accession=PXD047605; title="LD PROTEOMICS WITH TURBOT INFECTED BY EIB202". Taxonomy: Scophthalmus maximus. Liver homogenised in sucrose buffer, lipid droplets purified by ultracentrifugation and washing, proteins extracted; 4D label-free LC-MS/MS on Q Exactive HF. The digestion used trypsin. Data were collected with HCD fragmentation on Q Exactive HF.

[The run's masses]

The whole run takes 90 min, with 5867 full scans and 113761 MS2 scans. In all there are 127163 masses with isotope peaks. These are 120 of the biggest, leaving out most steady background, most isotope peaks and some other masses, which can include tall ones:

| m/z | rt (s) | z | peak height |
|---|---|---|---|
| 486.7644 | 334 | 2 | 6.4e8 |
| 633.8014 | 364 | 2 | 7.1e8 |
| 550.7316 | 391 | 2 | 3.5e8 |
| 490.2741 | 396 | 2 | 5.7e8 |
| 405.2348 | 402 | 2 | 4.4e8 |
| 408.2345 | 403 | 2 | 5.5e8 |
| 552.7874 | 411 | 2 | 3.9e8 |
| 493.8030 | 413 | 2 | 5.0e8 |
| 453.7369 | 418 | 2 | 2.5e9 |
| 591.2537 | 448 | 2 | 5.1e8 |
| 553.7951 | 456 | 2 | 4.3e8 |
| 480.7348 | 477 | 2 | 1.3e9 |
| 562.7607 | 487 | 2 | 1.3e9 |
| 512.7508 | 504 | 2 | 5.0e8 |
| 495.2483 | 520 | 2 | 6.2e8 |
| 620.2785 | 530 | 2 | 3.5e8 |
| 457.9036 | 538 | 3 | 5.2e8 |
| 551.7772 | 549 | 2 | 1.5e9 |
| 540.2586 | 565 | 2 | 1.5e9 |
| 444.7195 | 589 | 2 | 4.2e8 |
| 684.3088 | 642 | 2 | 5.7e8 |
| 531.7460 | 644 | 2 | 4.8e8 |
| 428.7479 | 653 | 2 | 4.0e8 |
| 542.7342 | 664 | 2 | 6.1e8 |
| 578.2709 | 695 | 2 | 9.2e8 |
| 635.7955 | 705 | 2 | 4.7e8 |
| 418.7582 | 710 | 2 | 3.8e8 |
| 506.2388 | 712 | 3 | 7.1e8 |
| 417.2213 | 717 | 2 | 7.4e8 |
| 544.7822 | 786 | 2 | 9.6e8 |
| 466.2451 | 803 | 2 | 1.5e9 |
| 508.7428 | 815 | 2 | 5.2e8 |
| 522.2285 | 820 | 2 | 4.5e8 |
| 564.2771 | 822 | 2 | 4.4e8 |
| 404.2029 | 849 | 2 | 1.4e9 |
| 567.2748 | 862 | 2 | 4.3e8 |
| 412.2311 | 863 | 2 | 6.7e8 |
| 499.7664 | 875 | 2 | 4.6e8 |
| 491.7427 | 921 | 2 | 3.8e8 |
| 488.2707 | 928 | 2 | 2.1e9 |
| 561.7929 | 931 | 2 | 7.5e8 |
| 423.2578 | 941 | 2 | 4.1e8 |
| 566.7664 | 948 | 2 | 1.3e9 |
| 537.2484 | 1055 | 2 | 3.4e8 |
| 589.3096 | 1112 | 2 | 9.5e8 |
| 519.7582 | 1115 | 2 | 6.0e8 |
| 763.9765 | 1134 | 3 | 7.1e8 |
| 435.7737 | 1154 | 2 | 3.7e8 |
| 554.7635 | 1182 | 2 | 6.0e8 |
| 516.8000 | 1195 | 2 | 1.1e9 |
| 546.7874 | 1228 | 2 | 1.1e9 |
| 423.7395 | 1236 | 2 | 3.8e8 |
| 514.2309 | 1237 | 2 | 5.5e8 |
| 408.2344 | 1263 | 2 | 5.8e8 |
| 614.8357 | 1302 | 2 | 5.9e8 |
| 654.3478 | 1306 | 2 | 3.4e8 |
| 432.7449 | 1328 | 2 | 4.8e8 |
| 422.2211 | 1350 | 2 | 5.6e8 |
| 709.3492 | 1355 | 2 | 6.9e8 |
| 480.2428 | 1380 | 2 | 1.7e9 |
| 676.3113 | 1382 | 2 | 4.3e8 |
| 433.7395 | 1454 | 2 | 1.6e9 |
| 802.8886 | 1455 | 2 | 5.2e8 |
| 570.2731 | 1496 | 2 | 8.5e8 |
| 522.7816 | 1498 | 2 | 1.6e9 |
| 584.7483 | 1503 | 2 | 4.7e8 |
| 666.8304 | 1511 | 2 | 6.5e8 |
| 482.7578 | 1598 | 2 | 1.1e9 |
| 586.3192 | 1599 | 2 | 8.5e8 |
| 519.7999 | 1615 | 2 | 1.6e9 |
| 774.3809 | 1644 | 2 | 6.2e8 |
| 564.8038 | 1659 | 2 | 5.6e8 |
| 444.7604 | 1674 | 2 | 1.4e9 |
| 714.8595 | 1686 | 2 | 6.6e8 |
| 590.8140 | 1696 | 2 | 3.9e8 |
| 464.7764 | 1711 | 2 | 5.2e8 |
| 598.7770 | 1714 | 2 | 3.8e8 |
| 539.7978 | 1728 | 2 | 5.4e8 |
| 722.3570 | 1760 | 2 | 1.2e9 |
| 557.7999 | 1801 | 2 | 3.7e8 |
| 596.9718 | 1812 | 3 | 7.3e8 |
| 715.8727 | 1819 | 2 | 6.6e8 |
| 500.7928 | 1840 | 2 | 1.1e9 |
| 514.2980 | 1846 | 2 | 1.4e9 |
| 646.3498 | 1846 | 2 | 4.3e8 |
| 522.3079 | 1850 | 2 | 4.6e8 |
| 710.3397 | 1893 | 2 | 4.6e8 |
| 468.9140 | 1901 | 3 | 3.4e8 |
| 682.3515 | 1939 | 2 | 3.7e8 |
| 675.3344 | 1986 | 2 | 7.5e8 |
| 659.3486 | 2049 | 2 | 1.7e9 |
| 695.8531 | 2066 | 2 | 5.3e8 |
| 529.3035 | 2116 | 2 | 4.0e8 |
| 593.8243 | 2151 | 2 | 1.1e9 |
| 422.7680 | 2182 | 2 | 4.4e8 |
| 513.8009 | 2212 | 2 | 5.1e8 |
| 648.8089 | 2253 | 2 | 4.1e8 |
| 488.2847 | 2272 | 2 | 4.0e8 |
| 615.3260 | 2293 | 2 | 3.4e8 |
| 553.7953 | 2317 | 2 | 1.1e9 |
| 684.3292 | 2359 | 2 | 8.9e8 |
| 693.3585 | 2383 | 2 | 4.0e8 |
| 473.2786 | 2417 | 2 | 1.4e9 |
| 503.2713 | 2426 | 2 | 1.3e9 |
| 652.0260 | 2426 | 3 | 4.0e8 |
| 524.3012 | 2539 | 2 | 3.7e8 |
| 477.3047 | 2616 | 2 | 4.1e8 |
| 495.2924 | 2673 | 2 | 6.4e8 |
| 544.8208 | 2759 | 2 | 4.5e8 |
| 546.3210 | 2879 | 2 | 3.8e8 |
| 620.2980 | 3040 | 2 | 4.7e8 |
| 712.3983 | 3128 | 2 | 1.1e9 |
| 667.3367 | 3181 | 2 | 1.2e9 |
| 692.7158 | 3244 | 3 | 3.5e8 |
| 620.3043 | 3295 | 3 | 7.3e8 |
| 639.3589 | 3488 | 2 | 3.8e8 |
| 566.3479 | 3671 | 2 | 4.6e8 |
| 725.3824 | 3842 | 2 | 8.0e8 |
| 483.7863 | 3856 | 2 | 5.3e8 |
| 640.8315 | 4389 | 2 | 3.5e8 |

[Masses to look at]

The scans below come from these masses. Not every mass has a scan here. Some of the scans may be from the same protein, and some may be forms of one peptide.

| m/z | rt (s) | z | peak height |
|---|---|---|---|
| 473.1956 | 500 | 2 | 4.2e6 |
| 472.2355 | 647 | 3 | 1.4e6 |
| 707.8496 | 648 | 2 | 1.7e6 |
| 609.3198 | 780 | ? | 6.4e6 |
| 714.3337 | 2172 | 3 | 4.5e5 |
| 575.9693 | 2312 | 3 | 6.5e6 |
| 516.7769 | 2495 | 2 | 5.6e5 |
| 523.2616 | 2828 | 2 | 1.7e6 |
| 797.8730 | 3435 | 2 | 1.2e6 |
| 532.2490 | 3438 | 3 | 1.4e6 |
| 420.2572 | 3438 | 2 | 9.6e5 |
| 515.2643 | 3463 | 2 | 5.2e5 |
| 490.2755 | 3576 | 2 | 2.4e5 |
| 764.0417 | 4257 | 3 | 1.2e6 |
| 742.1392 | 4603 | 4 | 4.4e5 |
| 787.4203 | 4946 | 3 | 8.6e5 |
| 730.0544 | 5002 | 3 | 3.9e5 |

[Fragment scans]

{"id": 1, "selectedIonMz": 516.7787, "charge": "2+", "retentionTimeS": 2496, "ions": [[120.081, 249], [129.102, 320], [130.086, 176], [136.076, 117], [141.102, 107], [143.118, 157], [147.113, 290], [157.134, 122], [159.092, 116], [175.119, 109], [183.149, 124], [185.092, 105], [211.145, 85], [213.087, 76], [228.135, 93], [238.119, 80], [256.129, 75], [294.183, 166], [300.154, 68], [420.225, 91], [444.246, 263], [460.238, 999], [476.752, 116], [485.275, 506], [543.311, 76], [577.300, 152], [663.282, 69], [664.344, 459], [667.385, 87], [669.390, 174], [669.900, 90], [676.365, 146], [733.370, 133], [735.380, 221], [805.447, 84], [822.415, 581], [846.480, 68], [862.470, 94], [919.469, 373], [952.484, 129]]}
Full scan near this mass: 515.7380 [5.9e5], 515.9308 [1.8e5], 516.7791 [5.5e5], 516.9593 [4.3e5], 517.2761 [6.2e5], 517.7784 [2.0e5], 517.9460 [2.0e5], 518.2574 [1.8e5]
Annotation: {"y1 +K": 147.113, "y3 +WS": 420.225, "y5 +PF": 664.344, "y6 +A": 735.380, "y7 +S": 822.415, "y8 +P": 919.469, "y8++": 460.238, "b2 +IP": 211.145, "y1-H2O": 129.102, "y1-NH3": 130.086, "a2": 183.149, "int. PS": 185.092, "int. PSA-H2O": 238.119, "int. PSA": 256.129, "imm(F)": 120.081, "imm(W)": 159.092}
Top hit: IPSAPFWSK (confidence 0.99)
From: Hexosyltransferase (B3GNT2, A0A8D3A0J8)

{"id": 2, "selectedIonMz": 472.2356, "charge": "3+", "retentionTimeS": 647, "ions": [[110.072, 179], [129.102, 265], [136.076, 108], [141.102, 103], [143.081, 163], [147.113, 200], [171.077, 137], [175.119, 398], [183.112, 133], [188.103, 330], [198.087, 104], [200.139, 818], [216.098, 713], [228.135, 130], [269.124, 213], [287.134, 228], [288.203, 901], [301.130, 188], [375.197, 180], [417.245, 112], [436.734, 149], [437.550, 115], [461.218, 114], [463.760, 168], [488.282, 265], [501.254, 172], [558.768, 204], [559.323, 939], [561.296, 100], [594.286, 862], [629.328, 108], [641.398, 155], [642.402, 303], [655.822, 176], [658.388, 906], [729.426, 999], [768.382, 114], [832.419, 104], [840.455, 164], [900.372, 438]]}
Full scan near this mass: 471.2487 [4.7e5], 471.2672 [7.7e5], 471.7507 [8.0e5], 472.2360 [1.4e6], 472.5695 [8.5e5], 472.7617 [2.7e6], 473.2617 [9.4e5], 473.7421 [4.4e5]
Annotation: {"y1 +R": 175.119, "y2 +I": 288.203, "y5 +PED": 629.328, "y7++ +SR": 436.734, "y8++ +E": 501.254, "y9++ +D": 558.768, "y10++ +A": 594.286, "b2 +NI": 228.135, "a2": 200.139}
Top hit: NIADESRPEDIR (confidence 0.98)
From: Serine/arginine-rich splicing factor 10 (F2P81_002518, A0A6A4TMC6)
Apparently also in the isolation window: NTAVAIAER, 2+, precursor 472.76. Ions: b2 216.098, b3 287.134, y3 375.197, y4 488.282, y5 559.323, y6 658.388, y7 729.426

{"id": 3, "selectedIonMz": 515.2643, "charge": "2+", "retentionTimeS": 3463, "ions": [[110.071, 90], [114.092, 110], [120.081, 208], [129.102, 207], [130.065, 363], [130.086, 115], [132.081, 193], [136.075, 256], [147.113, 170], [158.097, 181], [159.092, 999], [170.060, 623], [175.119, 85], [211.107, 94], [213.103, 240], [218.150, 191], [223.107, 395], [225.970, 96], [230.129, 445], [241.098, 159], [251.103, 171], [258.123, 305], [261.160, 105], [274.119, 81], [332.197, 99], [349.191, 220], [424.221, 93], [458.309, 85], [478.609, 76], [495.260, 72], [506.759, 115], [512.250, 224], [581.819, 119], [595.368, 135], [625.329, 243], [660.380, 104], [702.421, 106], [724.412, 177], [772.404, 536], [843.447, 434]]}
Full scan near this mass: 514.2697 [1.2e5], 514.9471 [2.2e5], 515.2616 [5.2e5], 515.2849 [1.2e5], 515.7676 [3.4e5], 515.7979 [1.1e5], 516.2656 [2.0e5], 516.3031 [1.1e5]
Annotation: {"y1 +K": 147.113, "y2 +A": 218.150, "y3 +M": 349.191, "y4 +Y": 512.250, "y5 +L": 625.329, "y6 +F": 772.404, "y7 +A": 843.447, "b2 +WA": 258.123, "y1-H2O": 129.102, "y1-NH3": 130.086, "a2": 230.129, "parent-NH3++": 506.759, "int. FL": 261.160, "int. AFL": 332.197, "int. FLY": 424.221, "int. AFLY": 495.260, "imm(F)": 120.081, "imm(Y)": 136.075, "imm(W)": 159.092}
Top hit: WAFLYMAK (confidence 0.99)
From: Putative cytochrome P450 2J6-like (SMAX5B_022502, A0A2U9C4K4)

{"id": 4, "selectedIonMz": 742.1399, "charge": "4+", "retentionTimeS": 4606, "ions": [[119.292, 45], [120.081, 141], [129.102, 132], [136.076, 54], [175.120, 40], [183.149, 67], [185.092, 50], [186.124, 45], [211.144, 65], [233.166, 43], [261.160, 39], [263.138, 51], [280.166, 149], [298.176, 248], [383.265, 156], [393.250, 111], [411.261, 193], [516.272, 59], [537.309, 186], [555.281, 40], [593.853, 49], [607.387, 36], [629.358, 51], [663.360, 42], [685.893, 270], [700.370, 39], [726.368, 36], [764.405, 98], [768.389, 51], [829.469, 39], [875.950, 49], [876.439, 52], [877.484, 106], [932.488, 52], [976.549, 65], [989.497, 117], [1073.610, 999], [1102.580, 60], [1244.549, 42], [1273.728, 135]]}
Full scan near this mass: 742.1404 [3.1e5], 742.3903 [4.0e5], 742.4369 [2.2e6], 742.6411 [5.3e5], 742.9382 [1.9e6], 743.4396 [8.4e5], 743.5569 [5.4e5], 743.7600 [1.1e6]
Annotation: {"y1 +R": 175.120, "y4 +FGH": 516.272, "y5 +I": 629.358, "y7 +SL": 829.469, "y8 +C[Carbamidomethyl]": 989.497, "y9 +I": 1102.580, "b2 +GK": 186.124, "b16++": 875.950, "b17++ +I": 932.488, "y12-NH3++": 700.370, "imm(F)": 120.081}
Top hit: GKPFNPHLIM[Oxidation]NNAVSNIIC[Carbamidomethyl]SLIFGHR (confidence 0.90)
From: Putative cytochrome P450 2J6-like (SMAX5B_022502, A0A2U9C4K4)
Apparently also in the isolation window: IPSLPVITFNLGGR, 2+, precursor 742.44. Ions: b2 211.144, b3 298.176, b4 411.261, b6 607.387, y6 663.360, y7 764.405, y10 1073.610, y12 1273.728

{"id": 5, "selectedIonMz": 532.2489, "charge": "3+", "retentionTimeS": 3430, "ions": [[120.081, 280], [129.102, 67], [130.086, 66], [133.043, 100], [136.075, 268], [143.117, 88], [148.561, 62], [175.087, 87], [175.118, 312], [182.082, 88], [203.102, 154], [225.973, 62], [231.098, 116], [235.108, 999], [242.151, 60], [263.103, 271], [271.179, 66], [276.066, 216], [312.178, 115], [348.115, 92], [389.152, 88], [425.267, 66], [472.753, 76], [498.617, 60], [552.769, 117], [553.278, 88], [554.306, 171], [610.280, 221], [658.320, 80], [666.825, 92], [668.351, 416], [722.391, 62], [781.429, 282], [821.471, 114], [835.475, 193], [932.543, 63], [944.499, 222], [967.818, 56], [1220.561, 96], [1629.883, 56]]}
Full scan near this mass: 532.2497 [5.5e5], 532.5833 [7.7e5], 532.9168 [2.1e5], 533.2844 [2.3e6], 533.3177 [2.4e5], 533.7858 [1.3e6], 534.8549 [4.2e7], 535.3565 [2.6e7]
Annotation: {"y1 +R": 175.118, "y2 +H": 312.178, "y3 +I": 425.267, "y4 +E": 554.306, "y5 +N": 668.351, "y6 +L": 781.429, "y7 +Y": 944.499, "y7++": 472.753, "y8++ +C[Carbamidomethyl]": 552.769, "y9++ +D": 610.280, "y10++ +I": 666.825, "b2 +DF": 263.103, "y10-NH3++": 658.320, "a2": 235.108, "int. DC[Carbamidomethyl]": 276.066, "int. IDC[Carbamidomethyl]": 389.152, "imm(F)": 120.081, "imm(C(cam))": 133.043, "imm(Y)": 136.075}
Top hit: DFIDC[Carbamidomethyl]YLNEIHR (confidence 0.99)
From: Putative cytochrome P450 2J6-like (SMAX5B_022502, A0A2U9C4K4)

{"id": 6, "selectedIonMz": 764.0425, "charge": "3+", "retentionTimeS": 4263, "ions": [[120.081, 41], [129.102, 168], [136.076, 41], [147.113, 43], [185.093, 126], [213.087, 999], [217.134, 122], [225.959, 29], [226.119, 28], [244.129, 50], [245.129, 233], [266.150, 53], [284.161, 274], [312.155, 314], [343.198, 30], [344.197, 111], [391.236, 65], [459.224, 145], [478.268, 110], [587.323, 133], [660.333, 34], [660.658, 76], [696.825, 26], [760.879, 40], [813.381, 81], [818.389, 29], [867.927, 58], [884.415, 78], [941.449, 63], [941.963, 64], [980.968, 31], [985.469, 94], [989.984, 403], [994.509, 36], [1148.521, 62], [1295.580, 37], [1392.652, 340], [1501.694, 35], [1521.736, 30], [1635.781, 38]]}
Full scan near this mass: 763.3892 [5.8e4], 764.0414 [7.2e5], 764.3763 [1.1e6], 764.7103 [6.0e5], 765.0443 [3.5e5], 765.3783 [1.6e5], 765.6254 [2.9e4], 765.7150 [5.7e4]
Annotation: none made
Top hit: unassigned

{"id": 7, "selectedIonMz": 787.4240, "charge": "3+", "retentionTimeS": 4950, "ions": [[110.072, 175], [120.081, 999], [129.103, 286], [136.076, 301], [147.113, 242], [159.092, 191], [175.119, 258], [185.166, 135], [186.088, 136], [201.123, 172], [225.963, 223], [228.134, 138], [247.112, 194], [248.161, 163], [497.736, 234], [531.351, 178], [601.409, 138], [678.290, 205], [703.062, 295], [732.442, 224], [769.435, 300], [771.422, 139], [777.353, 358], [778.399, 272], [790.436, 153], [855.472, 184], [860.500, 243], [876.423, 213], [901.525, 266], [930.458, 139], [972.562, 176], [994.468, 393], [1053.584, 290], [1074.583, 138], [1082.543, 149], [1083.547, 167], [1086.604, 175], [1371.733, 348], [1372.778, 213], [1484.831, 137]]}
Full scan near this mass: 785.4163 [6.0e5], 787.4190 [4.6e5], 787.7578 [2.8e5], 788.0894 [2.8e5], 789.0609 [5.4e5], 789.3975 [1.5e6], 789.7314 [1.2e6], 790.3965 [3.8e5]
Annotation: {"y1 +K": 147.113, "y2 +T": 248.161, "y5 +GLL": 531.351, "y8 +LQE": 901.525, "y9 +A": 972.562, "y10 +N": 1086.604, "y13 +N[Deamidated]GL": 1371.733, "y14 +L": 1484.831, "b6": 678.290, "b7 +V": 777.353, "b8 +V": 876.423, "y1-H2O": 129.103, "y7-NH3": 771.422, "imm(W)": 159.092}
Top hit: M[Oxidation]GSSWIVVLN[Deamidated]GLNALQEGLLTK (confidence 0.90)
From: Putative cytochrome P450 2J6-like (SMAX5B_022502, A0A2U9C4K4)

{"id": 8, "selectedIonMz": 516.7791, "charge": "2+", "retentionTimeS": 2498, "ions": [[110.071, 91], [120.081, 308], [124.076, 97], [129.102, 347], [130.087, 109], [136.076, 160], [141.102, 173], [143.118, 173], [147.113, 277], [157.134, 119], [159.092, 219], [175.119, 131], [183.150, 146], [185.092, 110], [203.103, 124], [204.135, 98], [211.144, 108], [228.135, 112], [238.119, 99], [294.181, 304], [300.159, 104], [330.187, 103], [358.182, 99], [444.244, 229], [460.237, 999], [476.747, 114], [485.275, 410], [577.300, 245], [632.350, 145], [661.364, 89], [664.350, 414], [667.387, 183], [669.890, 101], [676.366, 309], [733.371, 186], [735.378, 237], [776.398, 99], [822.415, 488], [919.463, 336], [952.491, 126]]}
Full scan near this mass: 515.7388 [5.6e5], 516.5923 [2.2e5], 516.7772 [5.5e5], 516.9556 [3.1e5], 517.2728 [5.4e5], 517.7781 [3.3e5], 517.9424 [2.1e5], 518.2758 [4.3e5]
The same precursor as scan 1 and at about the same time. Shared peaks include that scan's b2, y1, y5, y6, y7, y8 and y8++.
Annotation: {"y1 +K": 147.113, "y5": 664.350, "y6 +A": 735.378, "y7 +S": 822.415, "y8 +P": 919.463, "y8++": 460.237, "b2 +IP": 211.144, "y1-H2O": 129.102, "y1-NH3": 130.087, "a2": 183.150, "int. PS": 185.092, "imm(F)": 120.081, "imm(W)": 159.092}
Top hit: IPSAPFWSK (confidence 0.99)
From: Hexosyltransferase (B3GNT2, A0A8D3A0J8)

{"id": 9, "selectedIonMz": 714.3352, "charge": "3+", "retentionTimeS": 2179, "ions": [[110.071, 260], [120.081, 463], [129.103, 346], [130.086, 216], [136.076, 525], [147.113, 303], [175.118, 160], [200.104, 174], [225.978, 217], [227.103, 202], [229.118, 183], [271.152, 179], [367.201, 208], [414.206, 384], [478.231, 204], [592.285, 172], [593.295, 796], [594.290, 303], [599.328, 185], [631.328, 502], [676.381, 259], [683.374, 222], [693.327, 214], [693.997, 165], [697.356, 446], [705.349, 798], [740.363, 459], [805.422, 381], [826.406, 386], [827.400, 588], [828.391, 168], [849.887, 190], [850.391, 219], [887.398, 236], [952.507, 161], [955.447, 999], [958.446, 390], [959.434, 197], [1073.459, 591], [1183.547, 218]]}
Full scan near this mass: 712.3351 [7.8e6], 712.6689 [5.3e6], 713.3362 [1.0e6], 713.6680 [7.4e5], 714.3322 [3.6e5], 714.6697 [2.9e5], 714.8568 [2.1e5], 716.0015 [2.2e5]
Annotation: {"y1 +K": 147.113, "y3 +GY": 367.201, "y5 +PE": 593.295, "y6 +F": 740.363, "y7 +M[Oxidation]": 887.398, "y8 +A": 958.446, "y9 +D": 1073.459, "b2 +NR": 271.152, "b6": 697.356, "b7 +E": 826.406, "b8 +E": 955.447, "b8++": 478.231, "b10 +LD": 1183.547, "b10++": 592.285, "y1-H2O": 129.103, "y1-NH3": 130.086, "int. PE": 227.103, "int. LD": 229.118, "imm(F)": 120.081, "imm(Y)": 136.076}
Top hit: NRPLTDEELDAM[Oxidation]FPEGYK (confidence 0.99)
From: Splicing factor 3B subunit 1 (F2P81_021675, A0A6A4S440)

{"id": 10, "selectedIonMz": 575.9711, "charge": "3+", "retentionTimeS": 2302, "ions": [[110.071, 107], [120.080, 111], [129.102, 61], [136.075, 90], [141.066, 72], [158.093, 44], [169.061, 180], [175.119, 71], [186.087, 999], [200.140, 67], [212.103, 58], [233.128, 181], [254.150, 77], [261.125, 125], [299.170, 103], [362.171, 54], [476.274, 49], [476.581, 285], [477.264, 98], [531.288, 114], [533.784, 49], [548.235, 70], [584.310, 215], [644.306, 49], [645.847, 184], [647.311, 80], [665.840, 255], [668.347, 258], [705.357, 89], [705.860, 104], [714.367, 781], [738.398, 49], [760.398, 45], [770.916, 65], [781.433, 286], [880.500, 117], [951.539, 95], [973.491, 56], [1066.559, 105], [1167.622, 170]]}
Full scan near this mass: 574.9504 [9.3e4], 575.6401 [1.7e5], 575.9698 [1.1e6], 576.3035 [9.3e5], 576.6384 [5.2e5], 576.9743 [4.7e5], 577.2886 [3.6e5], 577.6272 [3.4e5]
Annotation: {"y1 +R": 175.119, "y4 +EVQ": 531.288, "y5 +H": 668.347, "y6 +I": 781.433, "y7 +V": 880.500, "y8 +A": 951.539, "y8++": 476.274, "y9 +D": 1066.559, "y9++": 533.784, "y10 +T": 1167.622, "y10++": 584.310, "y11++ +Y": 665.840, "y12++ +P": 714.367, "y12+++": 476.581, "y13++ +L": 770.916, "b2 +AN": 186.087, "b3 +L": 299.170, "y12-H2O++": 705.357, "y12-NH3++": 705.860, "b2-NH3": 169.061, "a2": 158.093, "int. PY-CO": 233.128, "int. PY": 261.125, "int. PYT": 362.171, "int. PYTDA": 548.235, "imm(H)": 110.071, "imm(Y)": 136.075}
Top hit: ANLPYTDAVIHEVQR (confidence 0.99)
From: Putative cytochrome P450 2J6-like (SMAX5B_022502, A0A2U9C4K4)

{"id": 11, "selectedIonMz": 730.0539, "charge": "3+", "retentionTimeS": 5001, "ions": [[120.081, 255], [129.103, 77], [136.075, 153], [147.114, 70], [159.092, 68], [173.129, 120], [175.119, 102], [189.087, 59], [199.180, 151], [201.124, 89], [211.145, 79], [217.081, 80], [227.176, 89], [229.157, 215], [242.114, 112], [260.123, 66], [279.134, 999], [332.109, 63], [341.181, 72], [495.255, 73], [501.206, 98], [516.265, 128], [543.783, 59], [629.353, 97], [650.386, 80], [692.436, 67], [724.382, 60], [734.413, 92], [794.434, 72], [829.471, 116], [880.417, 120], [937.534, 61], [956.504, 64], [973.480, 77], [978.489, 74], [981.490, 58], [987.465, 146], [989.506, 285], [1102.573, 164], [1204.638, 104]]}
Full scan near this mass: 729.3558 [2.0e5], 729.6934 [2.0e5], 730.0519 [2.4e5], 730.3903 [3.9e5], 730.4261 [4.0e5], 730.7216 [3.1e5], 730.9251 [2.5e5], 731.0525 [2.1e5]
Relative to scan 4, the neutral mass is about 777.39 Da lighter. Recurring here: that scan's y1, y4, y5, y7 and y8.
Annotation: {"y1 +R": 175.119, "y4 +FGH": 516.265, "y5 +I": 629.353, "y7 +SL": 829.471, "y8 +C[Carbamidomethyl]": 989.506, "y8++": 495.255, "y17++": 981.490, "b2 +LI": 227.176, "b9": 973.480, "a2": 199.180, "parent-NH3+++": 724.382, "imm(F)": 120.081}
Top hit: LIM[Oxidation]NNAVSNIIC[Carbamidomethyl]SLIFGHR (confidence 0.90)
From: Putative cytochrome P450 2J6-like (SMAX5B_022502, A0A2U9C4K4)

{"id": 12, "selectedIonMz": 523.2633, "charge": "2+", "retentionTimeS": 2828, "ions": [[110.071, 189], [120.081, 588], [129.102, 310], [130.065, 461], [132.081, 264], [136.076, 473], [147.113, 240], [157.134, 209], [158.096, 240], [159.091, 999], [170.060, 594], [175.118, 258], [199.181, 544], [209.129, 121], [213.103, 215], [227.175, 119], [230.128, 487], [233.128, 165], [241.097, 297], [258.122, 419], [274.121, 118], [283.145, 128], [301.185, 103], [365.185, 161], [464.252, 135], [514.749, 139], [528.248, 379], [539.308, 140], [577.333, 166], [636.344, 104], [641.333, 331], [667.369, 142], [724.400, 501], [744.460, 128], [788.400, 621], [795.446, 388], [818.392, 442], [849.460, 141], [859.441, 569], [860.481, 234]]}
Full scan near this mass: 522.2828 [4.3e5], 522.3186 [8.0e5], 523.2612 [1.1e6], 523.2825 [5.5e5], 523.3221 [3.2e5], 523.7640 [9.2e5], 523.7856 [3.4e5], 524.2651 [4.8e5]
Against scan 3, this peptide measures about 16.00 Da heavier. Shared peaks include that scan's b2 and y1. Shifted by that mass: scan 3's y3 to 365.185, y4 to 528.248, y5 to 641.333, y6 to 788.400, y7 to 859.441.
Annotation: {"y1 +K": 147.113, "y3 +M[Oxidation]A": 365.185, "y4 +Y": 528.248, "y5 +L": 641.333, "y6 +F": 788.400, "y7 +A": 859.441, "b2 +WA": 258.122, "y1-H2O": 129.102, "y3-CH4SO": 301.185, "y4-CH4SO": 464.252, "y5-CH4SO": 577.333, "y6-CH4SO": 724.400, "a2": 230.128, "parent-NH3++": 514.749, "imm(F)": 120.081, "imm(Y)": 136.076, "imm(W)": 159.091}
Top hit: WAFLYM[Oxidation]AK (confidence 0.99)
From: Putative cytochrome P450 2J6-like (SMAX5B_022502, A0A2U9C4K4)

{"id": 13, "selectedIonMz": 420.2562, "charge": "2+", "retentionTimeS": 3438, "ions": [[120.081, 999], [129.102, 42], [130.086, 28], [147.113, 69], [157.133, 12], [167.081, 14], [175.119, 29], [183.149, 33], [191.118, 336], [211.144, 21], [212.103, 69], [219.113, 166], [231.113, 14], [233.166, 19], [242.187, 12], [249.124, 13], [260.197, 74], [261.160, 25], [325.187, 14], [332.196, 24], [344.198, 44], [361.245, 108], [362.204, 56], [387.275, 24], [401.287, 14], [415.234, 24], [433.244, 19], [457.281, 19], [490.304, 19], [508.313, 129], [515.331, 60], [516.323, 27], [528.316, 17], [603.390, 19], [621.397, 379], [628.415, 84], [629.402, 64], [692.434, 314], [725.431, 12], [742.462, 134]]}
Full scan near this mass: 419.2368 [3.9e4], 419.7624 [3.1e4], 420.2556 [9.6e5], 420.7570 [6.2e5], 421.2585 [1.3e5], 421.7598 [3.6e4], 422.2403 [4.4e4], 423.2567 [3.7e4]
Annotation: {"y1 +K": 147.113, "y2 +L": 260.197, "y3 +T": 361.245, "y4 +F": 508.313, "y5 +L": 621.397, "y6 +A": 692.434, "b2 +FA": 219.113, "b3 +L": 332.196, "y1-H2O": 129.102, "y1-NH3": 130.086, "y2-H2O": 242.187, "y4-H2O": 490.304, "y5-H2O": 603.390, "a2": 191.118, "int. FT-H2O": 231.113, "int. LF-CO": 233.166, "int. FT": 249.124, "int. LF": 261.160, "int. LFT-H2O": 344.198, "int. LFT": 362.204, "int. ALFT": 433.244, "imm(F)": 120.081}
Top hit: FALFTLK (confidence 0.99)
From: Putative cytochrome P450 2J6-like (SMAX5B_022502, A0A2U9C4K4)

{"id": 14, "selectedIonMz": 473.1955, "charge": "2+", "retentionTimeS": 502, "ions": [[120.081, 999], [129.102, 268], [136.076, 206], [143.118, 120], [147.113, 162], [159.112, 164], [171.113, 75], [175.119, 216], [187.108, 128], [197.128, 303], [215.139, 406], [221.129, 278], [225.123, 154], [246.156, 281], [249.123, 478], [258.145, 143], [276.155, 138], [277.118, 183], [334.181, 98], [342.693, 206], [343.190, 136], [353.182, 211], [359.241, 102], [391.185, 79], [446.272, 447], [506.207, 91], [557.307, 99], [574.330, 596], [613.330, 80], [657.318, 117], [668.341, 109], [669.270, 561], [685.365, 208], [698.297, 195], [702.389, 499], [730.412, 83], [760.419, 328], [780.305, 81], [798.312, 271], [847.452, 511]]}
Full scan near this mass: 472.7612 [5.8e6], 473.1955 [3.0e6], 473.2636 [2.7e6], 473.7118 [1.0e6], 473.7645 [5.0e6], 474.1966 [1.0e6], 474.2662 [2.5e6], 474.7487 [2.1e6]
Annotation: {"y1 +K": 147.113, "y2 +E": 276.155, "y3 +D": 391.185, "y4 +D": 506.207, "y5 +Y": 669.270, "y6 +E": 798.312, "b2 +FE": 277.118, "y1-H2O": 129.102, "y2-H2O": 258.145, "y6-H2O": 780.305, "a2": 249.123, "imm(F)": 120.081, "imm(Y)": 136.076}
Top hit: FEYDDEK (confidence 0.99)
From: Putative cytochrome P450 2J6-like (SMAX5B_022502, A0A2U9C4K4)

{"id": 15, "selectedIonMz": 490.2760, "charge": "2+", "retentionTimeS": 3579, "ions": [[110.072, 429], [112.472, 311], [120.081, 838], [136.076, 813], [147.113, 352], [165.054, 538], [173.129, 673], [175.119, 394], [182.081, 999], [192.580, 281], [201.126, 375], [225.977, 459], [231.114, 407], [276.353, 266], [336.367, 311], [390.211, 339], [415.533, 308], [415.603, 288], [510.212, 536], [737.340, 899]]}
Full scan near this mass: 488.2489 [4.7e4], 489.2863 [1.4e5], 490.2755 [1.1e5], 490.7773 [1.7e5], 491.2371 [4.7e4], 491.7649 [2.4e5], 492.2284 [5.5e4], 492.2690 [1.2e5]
Annotation: none made
Top hit: unassigned

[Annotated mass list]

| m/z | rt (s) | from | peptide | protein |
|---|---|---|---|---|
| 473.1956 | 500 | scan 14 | FEYDDEK | Putative cytochrome P450 2J6-like (A0A2U9C4K4) |
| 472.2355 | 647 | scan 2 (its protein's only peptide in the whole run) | NIADESRPEDIR | Serine/arginine-rich splicing factor 10 (A0A6A4TMC6) (rests on one peptide) |
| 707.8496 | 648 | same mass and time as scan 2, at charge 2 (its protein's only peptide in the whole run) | NIADESRPEDIR | Serine/arginine-rich splicing factor 10 (A0A6A4TMC6) (rests on one peptide) |
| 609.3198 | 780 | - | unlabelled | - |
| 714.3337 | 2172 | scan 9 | NRPLTDEELDAM[Oxidation]FPEGYK | Splicing factor 3B subunit 1 (A0A6A4S440) |
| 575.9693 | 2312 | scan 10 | ANLPYTDAVIHEVQR | Putative cytochrome P450 2J6-like (A0A2U9C4K4) |
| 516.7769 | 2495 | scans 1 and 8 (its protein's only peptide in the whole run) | IPSAPFWSK | B3GNT2 (rests on one peptide) |
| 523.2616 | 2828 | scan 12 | WAFLYM[Oxidation]AK | Putative cytochrome P450 2J6-like (A0A2U9C4K4) |
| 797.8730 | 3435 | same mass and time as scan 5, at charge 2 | DFIDC[Carbamidomethyl]YLNEIHR | Putative cytochrome P450 2J6-like (A0A2U9C4K4) |
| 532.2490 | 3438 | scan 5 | DFIDC[Carbamidomethyl]YLNEIHR | Putative cytochrome P450 2J6-like (A0A2U9C4K4) |
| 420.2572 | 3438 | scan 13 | FALFTLK | Putative cytochrome P450 2J6-like (A0A2U9C4K4) |
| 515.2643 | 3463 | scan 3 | WAFLYMAK | Putative cytochrome P450 2J6-like (A0A2U9C4K4) |
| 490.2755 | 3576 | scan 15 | unlabelled | - |
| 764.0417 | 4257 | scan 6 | unlabelled | - |
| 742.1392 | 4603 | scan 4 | GKPFNPHLIM[Oxidation]NNAVSNIIC[Carbamidomethyl]SLIFGHR | Putative cytochrome P450 2J6-like (A0A2U9C4K4) |
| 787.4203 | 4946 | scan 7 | M[Oxidation]GSSWIVVLN[Deamidated]GLNALQEGLLTK | Putative cytochrome P450 2J6-like (A0A2U9C4K4) |
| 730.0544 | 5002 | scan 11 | LIM[Oxidation]NNAVSNIIC[Carbamidomethyl]SLIFGHR | Putative cytochrome P450 2J6-like (A0A2U9C4K4) |

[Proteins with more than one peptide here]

- Scans 3, 4, 5, 7, 10, 11, 12, 13 and 14: 8 peptides of Putative cytochrome P450 2J6-like (SMAX5B_022502, A0A2U9C4K4). These scans cover residues 83-104, 140-146, 175-207, 276-287, 324-331 and 359-373 of its 504 residues.